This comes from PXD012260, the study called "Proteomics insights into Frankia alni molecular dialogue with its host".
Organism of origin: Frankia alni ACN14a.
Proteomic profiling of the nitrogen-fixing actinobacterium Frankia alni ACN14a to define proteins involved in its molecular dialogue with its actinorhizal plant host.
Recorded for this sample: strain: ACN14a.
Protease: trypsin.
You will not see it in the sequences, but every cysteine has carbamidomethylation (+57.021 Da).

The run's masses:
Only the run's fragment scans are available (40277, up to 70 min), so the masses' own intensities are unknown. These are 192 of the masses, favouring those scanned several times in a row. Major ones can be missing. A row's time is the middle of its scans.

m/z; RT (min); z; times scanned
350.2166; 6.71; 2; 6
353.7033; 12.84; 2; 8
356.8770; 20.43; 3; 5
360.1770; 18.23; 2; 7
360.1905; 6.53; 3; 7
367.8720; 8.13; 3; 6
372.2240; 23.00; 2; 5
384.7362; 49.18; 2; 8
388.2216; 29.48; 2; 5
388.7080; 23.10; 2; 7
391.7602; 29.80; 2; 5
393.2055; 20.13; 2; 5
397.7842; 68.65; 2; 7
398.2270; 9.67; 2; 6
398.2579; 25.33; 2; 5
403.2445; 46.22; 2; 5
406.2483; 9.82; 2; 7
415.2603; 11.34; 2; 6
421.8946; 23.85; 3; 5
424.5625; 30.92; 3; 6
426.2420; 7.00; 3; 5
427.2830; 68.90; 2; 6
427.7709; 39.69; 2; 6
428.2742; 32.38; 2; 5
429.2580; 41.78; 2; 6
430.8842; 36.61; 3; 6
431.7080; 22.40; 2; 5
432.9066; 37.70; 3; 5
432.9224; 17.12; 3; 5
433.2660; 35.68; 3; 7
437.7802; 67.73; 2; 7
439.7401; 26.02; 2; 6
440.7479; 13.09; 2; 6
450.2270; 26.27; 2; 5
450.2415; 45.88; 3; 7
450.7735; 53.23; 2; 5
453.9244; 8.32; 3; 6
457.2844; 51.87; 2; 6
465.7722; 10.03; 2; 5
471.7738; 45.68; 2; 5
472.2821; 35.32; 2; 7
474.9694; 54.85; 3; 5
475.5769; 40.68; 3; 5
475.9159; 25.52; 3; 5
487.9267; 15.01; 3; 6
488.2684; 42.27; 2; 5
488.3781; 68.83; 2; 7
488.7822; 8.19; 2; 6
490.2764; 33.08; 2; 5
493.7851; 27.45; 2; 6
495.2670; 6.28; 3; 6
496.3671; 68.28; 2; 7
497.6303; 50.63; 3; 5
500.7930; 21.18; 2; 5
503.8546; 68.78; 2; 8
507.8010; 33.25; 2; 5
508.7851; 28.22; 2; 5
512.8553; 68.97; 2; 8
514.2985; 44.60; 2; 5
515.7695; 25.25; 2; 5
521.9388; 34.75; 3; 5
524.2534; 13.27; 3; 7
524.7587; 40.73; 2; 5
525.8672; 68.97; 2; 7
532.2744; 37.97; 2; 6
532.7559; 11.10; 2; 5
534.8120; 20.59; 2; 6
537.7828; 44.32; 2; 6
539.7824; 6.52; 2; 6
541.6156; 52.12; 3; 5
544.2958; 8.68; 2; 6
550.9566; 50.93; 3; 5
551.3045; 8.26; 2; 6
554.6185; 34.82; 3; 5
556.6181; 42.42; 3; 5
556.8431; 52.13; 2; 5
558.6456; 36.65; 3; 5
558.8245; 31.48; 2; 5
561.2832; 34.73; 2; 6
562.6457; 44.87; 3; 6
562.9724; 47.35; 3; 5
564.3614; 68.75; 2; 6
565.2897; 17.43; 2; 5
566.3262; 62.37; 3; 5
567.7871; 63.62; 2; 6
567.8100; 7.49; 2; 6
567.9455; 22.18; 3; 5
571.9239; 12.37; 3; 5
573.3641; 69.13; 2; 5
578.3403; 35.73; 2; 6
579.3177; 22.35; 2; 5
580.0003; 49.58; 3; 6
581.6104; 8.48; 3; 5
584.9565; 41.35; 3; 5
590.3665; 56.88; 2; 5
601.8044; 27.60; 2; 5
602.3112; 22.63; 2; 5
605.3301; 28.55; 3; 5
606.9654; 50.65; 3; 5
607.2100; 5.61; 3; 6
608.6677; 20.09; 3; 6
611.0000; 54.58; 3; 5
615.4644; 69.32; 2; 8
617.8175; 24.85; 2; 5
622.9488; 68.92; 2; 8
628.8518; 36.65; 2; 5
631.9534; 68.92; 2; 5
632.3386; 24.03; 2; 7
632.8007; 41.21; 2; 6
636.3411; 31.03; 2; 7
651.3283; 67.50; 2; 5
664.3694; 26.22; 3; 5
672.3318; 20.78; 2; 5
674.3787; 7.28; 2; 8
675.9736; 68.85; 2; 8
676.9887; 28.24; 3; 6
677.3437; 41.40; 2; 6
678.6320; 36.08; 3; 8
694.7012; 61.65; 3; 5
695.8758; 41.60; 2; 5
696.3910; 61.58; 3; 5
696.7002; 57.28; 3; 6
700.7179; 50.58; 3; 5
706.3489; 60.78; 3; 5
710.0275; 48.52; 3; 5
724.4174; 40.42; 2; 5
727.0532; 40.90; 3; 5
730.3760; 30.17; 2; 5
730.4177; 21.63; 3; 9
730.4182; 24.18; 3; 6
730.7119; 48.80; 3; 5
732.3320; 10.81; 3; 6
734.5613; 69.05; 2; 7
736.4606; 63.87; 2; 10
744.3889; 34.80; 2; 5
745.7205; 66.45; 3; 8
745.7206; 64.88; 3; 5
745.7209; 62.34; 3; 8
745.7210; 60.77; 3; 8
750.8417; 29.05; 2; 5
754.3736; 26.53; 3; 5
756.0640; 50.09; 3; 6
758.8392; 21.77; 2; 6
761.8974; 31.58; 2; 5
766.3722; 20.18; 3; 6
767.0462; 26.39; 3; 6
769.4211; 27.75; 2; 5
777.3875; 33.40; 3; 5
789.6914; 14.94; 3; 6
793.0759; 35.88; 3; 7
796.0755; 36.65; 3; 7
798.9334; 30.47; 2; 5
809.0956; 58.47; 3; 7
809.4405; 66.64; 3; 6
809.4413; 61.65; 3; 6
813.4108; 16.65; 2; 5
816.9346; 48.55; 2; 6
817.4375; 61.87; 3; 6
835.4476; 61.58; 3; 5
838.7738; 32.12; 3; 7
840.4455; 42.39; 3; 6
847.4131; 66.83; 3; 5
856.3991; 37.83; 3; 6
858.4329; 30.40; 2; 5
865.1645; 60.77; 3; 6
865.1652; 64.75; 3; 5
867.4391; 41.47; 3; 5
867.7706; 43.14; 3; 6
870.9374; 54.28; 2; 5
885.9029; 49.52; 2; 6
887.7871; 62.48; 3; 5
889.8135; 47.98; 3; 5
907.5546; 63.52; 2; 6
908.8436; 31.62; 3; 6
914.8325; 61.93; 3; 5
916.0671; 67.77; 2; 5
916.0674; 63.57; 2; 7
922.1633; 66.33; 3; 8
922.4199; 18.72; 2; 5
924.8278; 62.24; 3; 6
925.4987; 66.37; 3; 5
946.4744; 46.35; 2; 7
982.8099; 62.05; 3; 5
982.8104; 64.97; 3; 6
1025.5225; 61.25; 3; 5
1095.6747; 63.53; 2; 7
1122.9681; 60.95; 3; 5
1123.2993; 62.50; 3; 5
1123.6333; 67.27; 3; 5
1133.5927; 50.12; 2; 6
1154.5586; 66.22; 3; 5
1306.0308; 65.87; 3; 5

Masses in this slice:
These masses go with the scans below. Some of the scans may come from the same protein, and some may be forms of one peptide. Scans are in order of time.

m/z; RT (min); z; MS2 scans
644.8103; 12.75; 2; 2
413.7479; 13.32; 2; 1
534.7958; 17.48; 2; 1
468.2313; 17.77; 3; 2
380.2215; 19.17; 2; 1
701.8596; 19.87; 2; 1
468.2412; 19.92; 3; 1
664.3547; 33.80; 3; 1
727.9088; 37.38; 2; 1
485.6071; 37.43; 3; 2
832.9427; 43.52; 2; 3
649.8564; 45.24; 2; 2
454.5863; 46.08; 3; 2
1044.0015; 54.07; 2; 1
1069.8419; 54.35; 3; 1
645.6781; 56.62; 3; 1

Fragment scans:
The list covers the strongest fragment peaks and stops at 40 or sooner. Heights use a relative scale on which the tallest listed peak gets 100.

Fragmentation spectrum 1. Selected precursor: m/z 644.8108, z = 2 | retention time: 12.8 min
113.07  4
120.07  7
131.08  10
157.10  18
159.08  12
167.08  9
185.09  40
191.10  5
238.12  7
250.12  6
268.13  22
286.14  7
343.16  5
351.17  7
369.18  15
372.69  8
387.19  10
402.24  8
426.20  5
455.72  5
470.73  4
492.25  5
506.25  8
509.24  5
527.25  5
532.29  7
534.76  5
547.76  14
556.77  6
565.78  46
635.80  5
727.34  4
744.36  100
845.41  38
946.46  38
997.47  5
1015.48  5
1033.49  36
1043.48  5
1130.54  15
Potential peptides: {"GTPSTTPDRANAT": 0.99}
Source protein: Oligoribonuclease (orn, Q0RPW6)
Peak identities: 120.07 is y1, 131.08 is a2, 157.10 is internal PS-CO, 159.08 is b2, 167.08 is internal PS-H2O, 185.09 is internal PS, 191.10 is y2, 238.12 is b3-H2O, 268.13 is internal TPS-H2O, 286.14 is internal TPS, 343.16 is b4, 372.69 is y7 2+, 387.19 is internal TPST, 426.20 is b5-H2O, 527.25 is b6-H2O, 532.29 is y5, 556.77 is y11-H2O 2+, 565.78 is y11 2+, 635.80 is precursor-H2O 2+, 727.34 is y7-NH3, 744.36 is y7, 845.41 is y8, 946.46 is y9, 1015.48 is y10-H2O, 1033.49 is y10, 1130.54 is y11

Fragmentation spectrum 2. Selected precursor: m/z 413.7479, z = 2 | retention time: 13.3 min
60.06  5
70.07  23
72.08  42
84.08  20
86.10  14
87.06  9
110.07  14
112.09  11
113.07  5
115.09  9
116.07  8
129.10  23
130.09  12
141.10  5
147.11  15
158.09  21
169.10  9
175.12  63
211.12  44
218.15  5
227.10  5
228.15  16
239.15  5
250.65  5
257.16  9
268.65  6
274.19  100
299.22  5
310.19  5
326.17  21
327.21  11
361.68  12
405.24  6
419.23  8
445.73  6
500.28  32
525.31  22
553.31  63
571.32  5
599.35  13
Potential peptides: {"ARVPEVR": 0.90}
Source protein: Oligoribonuclease (orn, Q0RPW6)
Peak identities: 70.07 is imm(P), 72.08 is imm(V), 112.09 is imm(R-NH3), 158.09 is y1-NH3, 175.12 is y1, 211.12 is b2-NH3, 227.10 is internal PE, 228.15 is b2, 250.65 is y4 2+, 257.16 is y2-NH3, 274.19 is y2, 299.22 is a3, 310.19 is b3-NH3, 327.21 is b3, 405.24 is precursor-NH3 2+, 500.28 is y4, 525.31 is a5, 553.31 is b5, 599.35 is y5

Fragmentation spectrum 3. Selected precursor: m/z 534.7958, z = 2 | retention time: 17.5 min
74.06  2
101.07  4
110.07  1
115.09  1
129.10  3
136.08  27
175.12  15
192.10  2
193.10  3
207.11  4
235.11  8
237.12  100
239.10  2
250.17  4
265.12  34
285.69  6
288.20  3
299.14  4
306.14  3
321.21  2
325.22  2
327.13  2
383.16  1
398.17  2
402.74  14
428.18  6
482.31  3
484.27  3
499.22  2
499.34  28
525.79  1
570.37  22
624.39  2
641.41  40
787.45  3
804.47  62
Potential peptides: {"TYYAAPVKR": 0.99}
Source protein: Oligoribonuclease (orn, Q0RPW6)
Peak identities: 74.06 is a1, 136.08 is imm(Y), 175.12 is y1, 207.11 is internal YA-CO, 235.11 is internal YA, 237.12 is a2, 250.17 is y4 2+, 265.12 is b2, 285.69 is y5 2+, 299.14 is internal YY-CO, 306.14 is internal YAA, 321.21 is y6 2+, 325.22 is internal PVK, 327.13 is internal YY, 398.17 is internal YYA, 402.74 is y7 2+, 428.18 is b3, 482.31 is y4-NH3, 484.27 is y8 2+, 499.22 is b4, 499.34 is y4, 525.79 is precursor-H2O 2+, 570.37 is y5, 624.39 is y6-NH3, 641.41 is y6, 787.45 is y7-NH3, 804.47 is y7

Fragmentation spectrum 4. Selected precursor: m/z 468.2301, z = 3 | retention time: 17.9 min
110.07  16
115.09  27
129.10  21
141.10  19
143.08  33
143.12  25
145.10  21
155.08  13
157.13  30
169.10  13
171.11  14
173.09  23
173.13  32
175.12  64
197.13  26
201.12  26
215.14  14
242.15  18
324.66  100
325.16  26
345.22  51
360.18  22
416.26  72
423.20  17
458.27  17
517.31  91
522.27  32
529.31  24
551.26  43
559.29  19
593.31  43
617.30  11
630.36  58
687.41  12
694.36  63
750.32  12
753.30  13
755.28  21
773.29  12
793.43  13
Potential peptides: {"EM[Oxidation]HQSSGLTAAVR": 0.99}
Source protein: Oligoribonuclease (orn, Q0RPW6)
Peak identities: 110.07 is imm(H), 175.12 is y1, 242.15 is internal AAV, 345.22 is y3, 416.26 is y4, 517.31 is y5, 687.41 is y7, 755.28 is b7-H2O, 773.29 is b7

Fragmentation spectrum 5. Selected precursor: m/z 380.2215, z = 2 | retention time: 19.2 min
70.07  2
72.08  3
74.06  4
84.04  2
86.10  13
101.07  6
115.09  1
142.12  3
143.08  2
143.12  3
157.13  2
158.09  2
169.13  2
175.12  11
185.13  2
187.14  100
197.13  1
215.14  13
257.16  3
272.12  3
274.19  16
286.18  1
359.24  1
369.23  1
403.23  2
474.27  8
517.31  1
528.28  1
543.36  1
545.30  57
Potential peptides: {"TIAAEVR": 0.99}
Source protein: Oligoribonuclease (orn, Q0RPW6)
Peak identities: 72.08 is imm(V), 74.06 is a1, 84.04 is imm(E-H2O), 86.10 is imm(L/I), 115.09 is internal AA-CO, 143.08 is internal AA, 157.13 is internal IA-CO, 158.09 is y1-NH3, 175.12 is y1, 185.13 is internal IA, 187.14 is a2, 197.13 is b2-H2O, 215.14 is b2, 257.16 is y2-NH3, 272.12 is internal AAE, 274.19 is y2, 286.18 is b3, 403.23 is y3, 474.27 is y4, 528.28 is y5-NH3, 545.30 is y5

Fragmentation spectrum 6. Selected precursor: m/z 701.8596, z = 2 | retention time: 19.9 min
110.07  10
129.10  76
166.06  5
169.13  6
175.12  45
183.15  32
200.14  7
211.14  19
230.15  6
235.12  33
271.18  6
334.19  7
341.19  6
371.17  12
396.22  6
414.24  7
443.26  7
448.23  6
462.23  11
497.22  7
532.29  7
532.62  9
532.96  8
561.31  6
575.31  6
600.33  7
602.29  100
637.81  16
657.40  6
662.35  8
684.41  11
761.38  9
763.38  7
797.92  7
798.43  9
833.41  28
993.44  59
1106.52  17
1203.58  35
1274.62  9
Potential peptides: {"KAPLCGNSIATDR": 0.99}
Source protein: Oligoribonuclease (orn, Q0RPW6)
Peak identities: 175.12 is y1, 183.15 is internal PL-CO, 200.14 is b2, 211.14 is internal PL, 371.17 is internal PLC, 462.23 is y4, 497.22 is y9 2+, 575.31 is y5, 602.29 is y11 2+, 637.81 is y12 2+, 662.35 is y6, 833.41 is y8, 993.44 is y9, 1106.52 is y10, 1203.58 is y11, 1274.62 is y12

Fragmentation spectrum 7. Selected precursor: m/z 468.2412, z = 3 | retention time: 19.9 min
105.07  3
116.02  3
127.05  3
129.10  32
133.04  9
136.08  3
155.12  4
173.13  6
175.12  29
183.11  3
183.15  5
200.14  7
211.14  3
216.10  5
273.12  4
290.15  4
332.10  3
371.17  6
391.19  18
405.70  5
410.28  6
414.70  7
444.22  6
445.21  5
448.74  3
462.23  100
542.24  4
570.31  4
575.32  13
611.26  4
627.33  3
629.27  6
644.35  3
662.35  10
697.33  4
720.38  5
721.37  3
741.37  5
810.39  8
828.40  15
The same neutral mass as scan 6, at another charge and at about the same time. The peaks in common include that scan's b2, y1, y4, y5 and y6.
Potential peptides: {"KAPLCGNSIATDR": 0.99}
Source protein: Oligoribonuclease (orn, Q0RPW6)
Peak identities: 133.04 is imm(C(cam)), 175.12 is y1, 183.11 is b2-NH3, 183.15 is internal PL-CO, 200.14 is b2, 211.14 is internal PL, 273.12 is y2-NH3, 290.15 is y2, 332.10 is internal CGN, 371.17 is internal PLC, 391.19 is y3, 405.70 is b8-H2O 2+, 410.28 is b4, 414.70 is b8 2+, 444.22 is y4-H2O, 462.23 is y4, 542.24 is internal PLCGN, 570.31 is b5, 575.32 is y5, 627.33 is b6, 629.27 is internal PLCGNS, 662.35 is y6, 741.37 is b7, 810.39 is b8-H2O, 828.40 is b8

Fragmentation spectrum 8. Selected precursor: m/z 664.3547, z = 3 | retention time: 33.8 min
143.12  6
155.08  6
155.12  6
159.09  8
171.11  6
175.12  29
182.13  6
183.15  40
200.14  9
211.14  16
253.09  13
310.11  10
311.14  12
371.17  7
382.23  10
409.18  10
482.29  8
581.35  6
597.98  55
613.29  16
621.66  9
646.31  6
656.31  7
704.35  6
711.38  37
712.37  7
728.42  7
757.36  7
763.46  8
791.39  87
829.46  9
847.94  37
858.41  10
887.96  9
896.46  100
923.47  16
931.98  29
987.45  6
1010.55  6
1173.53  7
Relative to scan 6, the neutral mass is about 588.34 Da heavier. Shared peaks include scan 6's b2 and y1. Moved by the same mass, divided by the ion's charge: that scan's y9 2+ to 791.39 (y14 2+ here), y11 2+ to 896.46 (y16 2+ here), y12 2+ to 931.98 (y17 2+ here).
Potential peptides: {"KAPLCGNSIATDRTFLAR": 0.90}
Source protein: Oligoribonuclease (orn, Q0RPW6)
Peak identities: 175.12 is y1, 182.13 is b2-H2O, 183.15 is internal PL-CO, 200.14 is b2, 211.14 is internal PL, 371.17 is internal PLC, 382.23 is y6 2+, 597.98 is y16 3+, 621.66 is y17 3+, 711.38 is y13 2+, 763.46 is y6, 791.39 is y14 2+, 847.94 is y15 2+, 887.96 is y16-NH3 2+, 896.46 is y16 2+, 923.47 is b9-H2O, 931.98 is y17 2+

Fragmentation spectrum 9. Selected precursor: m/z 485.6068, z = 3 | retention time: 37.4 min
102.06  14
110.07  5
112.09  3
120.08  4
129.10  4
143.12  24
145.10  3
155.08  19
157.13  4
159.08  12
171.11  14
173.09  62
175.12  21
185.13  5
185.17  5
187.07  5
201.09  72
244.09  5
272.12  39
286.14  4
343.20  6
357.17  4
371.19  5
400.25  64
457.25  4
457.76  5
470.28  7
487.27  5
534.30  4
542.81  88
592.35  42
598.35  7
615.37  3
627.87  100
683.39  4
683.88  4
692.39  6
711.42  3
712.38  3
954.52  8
Potential peptides: {"AEAVLGDALQGVRR": 0.99}
Source protein: Potassium channel beta chain (FRAAL5130, Q0RFH3)
Peak identities: 102.06 is imm(E), 112.09 is imm(R-NH3), 143.12 is internal AV-CO, 157.13 is internal AL-CO, 159.08 is internal DA-CO, 171.11 is internal AV, 173.09 is a2, 175.12 is y1, 185.13 is internal AL, 187.07 is internal DA, 201.09 is b2, 244.09 is internal GDA, 272.12 is b3, 286.14 is internal LGD, 343.20 is a4, 371.19 is b4, 400.25 is y7 2+, 457.76 is y8 2+, 470.28 is y4-NH3, 534.30 is y10-NH3 2+, 542.81 is y10 2+, 592.35 is y11 2+, 598.35 is y5-NH3, 615.37 is y5, 627.87 is y12 2+, 683.88 is y13-NH3 2+, 692.39 is y13 2+, 711.42 is y6-NH3, 954.52 is y9-NH3

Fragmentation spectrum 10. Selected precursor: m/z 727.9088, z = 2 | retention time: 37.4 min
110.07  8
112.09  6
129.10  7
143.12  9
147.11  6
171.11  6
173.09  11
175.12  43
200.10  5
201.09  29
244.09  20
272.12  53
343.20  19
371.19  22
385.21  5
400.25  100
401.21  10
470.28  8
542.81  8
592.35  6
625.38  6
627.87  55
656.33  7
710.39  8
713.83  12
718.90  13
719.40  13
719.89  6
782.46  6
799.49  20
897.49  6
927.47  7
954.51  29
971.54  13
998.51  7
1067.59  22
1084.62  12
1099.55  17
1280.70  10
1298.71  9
Same neutral mass as scan 9, in a different charge state and at about the same time. Recurring here: scan 9's b2, b3, b4, y1, y7 2+, y10 2+, y11 2+ and y12 2+.
Potential peptides: {"AEAVLGDALQGVRR": 0.90}
Source protein: Potassium channel beta chain (FRAAL5130, Q0RFH3)
Peak identities: 112.09 is imm(R-NH3), 143.12 is internal AV-CO, 171.11 is internal AV, 173.09 is a2, 175.12 is y1, 201.09 is b2, 244.09 is internal GDA, 272.12 is b3, 343.20 is a4, 371.19 is b4, 385.21 is internal VLGD, 400.25 is y7 2+, 470.28 is y4-NH3, 542.81 is y10 2+, 592.35 is y11 2+, 627.87 is y12 2+, 656.33 is b7, 718.90 is precursor-H2O 2+, 719.40 is precursor-NH3 2+, 782.46 is y7-NH3, 799.49 is y7, 897.49 is y8-NH3, 954.51 is y9-NH3, 971.54 is y9, 1067.59 is y10-NH3, 1084.62 is y10, 1280.70 is b13

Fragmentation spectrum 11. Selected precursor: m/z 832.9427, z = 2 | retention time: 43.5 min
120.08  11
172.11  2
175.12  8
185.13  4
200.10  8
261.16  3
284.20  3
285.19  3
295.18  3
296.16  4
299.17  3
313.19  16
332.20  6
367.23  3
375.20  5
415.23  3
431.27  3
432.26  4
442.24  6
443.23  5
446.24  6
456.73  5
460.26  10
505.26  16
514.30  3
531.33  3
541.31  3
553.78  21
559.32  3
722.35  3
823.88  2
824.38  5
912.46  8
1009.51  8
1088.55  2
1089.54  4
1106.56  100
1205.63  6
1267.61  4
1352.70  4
Potential peptides: {"QALFVPPPGPGTEQAR": 0.90}
Source protein: Oligoribonuclease (orn, Q0RPW6)
Peak identities: 120.08 is imm(F), 172.11 is a2, 175.12 is y1, 185.13 is internal AL, 200.10 is b2, 261.16 is internal LF, 285.19 is a3, 295.18 is b3-H2O, 296.16 is b3-NH3, 313.19 is b3, 332.20 is internal ALF, 431.27 is internal ALFV, 432.26 is a4, 442.24 is b4-H2O, 443.23 is b4-NH3, 446.24 is internal PPPGP, 456.73 is y9 2+, 460.26 is b4, 505.26 is y10 2+, 531.33 is a5, 541.31 is b5-H2O, 553.78 is y11 2+, 559.32 is b5, 912.46 is y9, 1009.51 is y10, 1088.55 is y11-H2O, 1089.54 is y11-NH3, 1106.56 is y11, 1205.63 is y12, 1352.70 is y13

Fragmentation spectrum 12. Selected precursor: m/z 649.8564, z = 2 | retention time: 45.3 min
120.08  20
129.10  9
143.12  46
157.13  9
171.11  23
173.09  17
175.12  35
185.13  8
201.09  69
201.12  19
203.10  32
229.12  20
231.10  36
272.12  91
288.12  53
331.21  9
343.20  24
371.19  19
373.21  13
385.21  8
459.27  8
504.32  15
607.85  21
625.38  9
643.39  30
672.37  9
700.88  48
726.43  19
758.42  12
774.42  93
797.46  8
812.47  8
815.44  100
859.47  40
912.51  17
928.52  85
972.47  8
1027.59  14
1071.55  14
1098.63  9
Compared with scan 9, this peptide measures about 156.10 Da lighter. The peaks in common include that scan's b2, b3, b4 and y1. Shifted by that mass: that scan's y5 to 459.27 (y4 here).
Potential peptides: {"AEAVLGDALQGVR": 0.99}
Source protein: Potassium channel beta chain (FRAAL5130, Q0RFH3)
Peak identities: 143.12 is internal AV-CO, 157.13 is internal AL-CO, 171.11 is internal AV, 173.09 is a2, 175.12 is y1, 185.13 is internal AL, 201.09 is b2, 272.12 is b3, 331.21 is y3, 343.20 is a4, 371.19 is b4, 459.27 is y4, 643.39 is y6, 758.42 is y7, 815.44 is y8, 928.52 is y9, 1027.59 is y10, 1098.63 is y11

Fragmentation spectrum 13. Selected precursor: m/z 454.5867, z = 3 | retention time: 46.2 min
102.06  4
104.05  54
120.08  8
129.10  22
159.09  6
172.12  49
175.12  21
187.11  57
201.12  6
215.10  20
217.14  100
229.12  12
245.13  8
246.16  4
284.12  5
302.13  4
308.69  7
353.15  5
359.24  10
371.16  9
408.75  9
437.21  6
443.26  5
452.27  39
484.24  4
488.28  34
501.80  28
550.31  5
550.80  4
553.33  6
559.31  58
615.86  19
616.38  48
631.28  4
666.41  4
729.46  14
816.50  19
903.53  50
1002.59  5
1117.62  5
Potential peptides: {"MIDVSSIKELAR": 0.99}
Source protein: Oligoribonuclease (orn, Q0RPW6)
Peak identities: 102.06 is imm(E), 104.05 is imm(M), 175.12 is y1, 187.11 is internal VS, 201.12 is internal SI, 215.10 is internal DV, 217.14 is a2, 229.12 is internal ID, 245.13 is b2, 246.16 is y2, 284.12 is internal DVS-H2O, 302.13 is internal DVS, 308.69 is y5 2+, 359.24 is y3, 408.75 is y7 2+, 443.26 is y8-H2O 2+, 452.27 is y8 2+, 488.28 is y4, 501.80 is y9 2+, 550.31 is y10-H2O 2+, 550.80 is y10-NH3 2+, 559.31 is y10 2+, 615.86 is y11 2+, 616.38 is y5, 729.46 is y6, 816.50 is y7, 903.53 is y8, 1002.59 is y9, 1117.62 is y10

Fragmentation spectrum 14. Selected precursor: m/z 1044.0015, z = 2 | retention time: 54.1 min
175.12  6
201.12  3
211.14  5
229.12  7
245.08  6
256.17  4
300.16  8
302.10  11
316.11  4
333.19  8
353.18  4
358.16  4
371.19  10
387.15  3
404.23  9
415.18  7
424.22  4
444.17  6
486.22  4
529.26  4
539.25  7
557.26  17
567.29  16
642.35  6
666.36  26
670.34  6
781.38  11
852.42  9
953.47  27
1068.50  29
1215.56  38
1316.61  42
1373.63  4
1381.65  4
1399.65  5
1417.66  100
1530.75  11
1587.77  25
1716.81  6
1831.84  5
Potential peptides: {"AALDEGITTFDTADVYAGTR": 0.99}
Source protein: Potassium channel beta chain (FRAAL5130, Q0RFH3)
Peak identities: 175.12 is y1, 201.12 is internal LD-CO, 229.12 is internal LD, 245.08 is internal DE, 256.17 is b3, 300.16 is internal ALD, 302.10 is internal DEG, 333.19 is y3, 353.18 is b4-H2O, 358.16 is internal LDE, 371.19 is b4, 404.23 is y4, 415.18 is internal LDEG, 529.26 is a6, 539.25 is b6-H2O, 557.26 is b6, 567.29 is y5, 642.35 is a7, 666.36 is y6, 670.34 is b7, 781.38 is y7, 852.42 is y8, 953.47 is y9, 1068.50 is y10, 1215.56 is y11, 1316.61 is y12, 1399.65 is y13-H2O, 1417.66 is y13, 1530.75 is y14, 1587.77 is y15, 1716.81 is y16, 1831.84 is y17

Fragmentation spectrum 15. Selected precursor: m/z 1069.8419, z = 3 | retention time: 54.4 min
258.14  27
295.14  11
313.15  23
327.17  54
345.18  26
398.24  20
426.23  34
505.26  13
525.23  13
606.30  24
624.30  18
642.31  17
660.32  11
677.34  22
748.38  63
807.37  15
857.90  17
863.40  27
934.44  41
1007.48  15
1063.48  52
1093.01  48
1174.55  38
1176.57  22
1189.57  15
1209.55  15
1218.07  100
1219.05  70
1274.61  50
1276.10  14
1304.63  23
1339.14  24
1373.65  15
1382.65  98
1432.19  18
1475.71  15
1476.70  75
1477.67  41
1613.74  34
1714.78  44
Potential peptides: {"SGLSVSEISYGNWITHGDQIEADAATACVR": 0.99}
Source protein: Potassium channel beta chain (FRAAL5130, Q0RFH3)
Peak identities: 258.14 is b3, 295.14 is y5-NH3 2+, 327.17 is b4-H2O, 345.18 is b4, 426.23 is b5-H2O, 505.26 is y4, 606.30 is y5, 642.31 is b7-H2O, 660.32 is b7, 677.34 is y6, 748.38 is y7, 807.37 is y15 2+, 857.90 is y16 2+, 863.40 is y8, 934.44 is y9, 1007.48 is y18 2+, 1063.48 is y10, 1093.01 is y20 2+, 1174.55 is y21 2+, 1176.57 is y11, 1209.55 is y22-NH3 2+, 1304.63 is y12, 1613.74 is y15, 1714.78 is y16

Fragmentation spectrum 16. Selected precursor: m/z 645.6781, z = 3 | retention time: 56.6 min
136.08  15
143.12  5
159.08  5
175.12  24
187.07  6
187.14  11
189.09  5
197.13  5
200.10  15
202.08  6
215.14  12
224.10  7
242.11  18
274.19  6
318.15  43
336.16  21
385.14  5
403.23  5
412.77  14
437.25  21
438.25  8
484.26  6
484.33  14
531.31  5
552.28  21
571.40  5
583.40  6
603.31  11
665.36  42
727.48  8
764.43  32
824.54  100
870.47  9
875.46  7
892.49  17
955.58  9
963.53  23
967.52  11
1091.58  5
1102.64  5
Potential peptides: {"ASTLTLADAQAQVLDYVR": 0.99}
Source protein: Oligoribonuclease (orn, Q0RPW6)
Peak identities: 136.08 is imm(Y), 159.08 is b2, 175.12 is y1, 242.11 is b3-H2O, 274.19 is y2, 437.25 is y3, 552.28 is y4, 665.36 is y5, 764.43 is y6, 875.46 is y7-NH3, 892.49 is y7, 963.53 is y8, 1091.58 is y9
Further peaks fit a co-eluting peptide: ELLSSYEFPGDDVPVIR [z=3] - 484.33 is y4, 583.40 is y5, 870.47 is y8, 967.52 is y9

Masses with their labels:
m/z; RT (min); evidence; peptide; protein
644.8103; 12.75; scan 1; GTPSTTPDRANAT; orn
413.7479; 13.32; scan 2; ARVPEVR; orn
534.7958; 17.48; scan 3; TYYAAPVKR; orn
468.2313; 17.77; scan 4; EM[Oxidation]HQSSGLTAAVR; orn
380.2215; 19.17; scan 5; TIAAEVR; orn
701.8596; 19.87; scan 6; KAPLCGNSIATDR; orn
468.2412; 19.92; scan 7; KAPLCGNSIATDR; orn
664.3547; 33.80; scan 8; KAPLCGNSIATDRTFLAR; orn
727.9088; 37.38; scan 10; AEAVLGDALQGVRR; Potassium channel beta chain (Q0RFH3)
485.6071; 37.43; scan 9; AEAVLGDALQGVRR; Potassium channel beta chain (Q0RFH3)
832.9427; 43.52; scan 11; QALFVPPPGPGTEQAR; orn
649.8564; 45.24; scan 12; AEAVLGDALQGVR; Potassium channel beta chain (Q0RFH3)
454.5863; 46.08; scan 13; MIDVSSIKELAR; orn
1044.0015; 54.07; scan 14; AALDEGITTFDTADVYAGTR; Potassium channel beta chain (Q0RFH3)
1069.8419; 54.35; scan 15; SGLSVSEISYGNWITHGDQIEADAATACVR; Potassium channel beta chain (Q0RFH3)
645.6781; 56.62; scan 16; ASTLTLADAQAQVLDYVR; orn

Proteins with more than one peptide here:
- Scans 1, 2, 3, 4, 5, 6, 7, 8, 11, 13 and 16: 10 peptides of Oligoribonuclease (orn, Q0RPW6). These scans cover residues 74-129, 142-153, 159-167, 188-210 and 244-256 of its 256 residues.
- Scans 9, 10, 12, 14 and 15: 4 peptides of Potassium channel beta chain (FRAAL5130, Q0RFH3). These scans cover residues 9-72 of its 321 residues.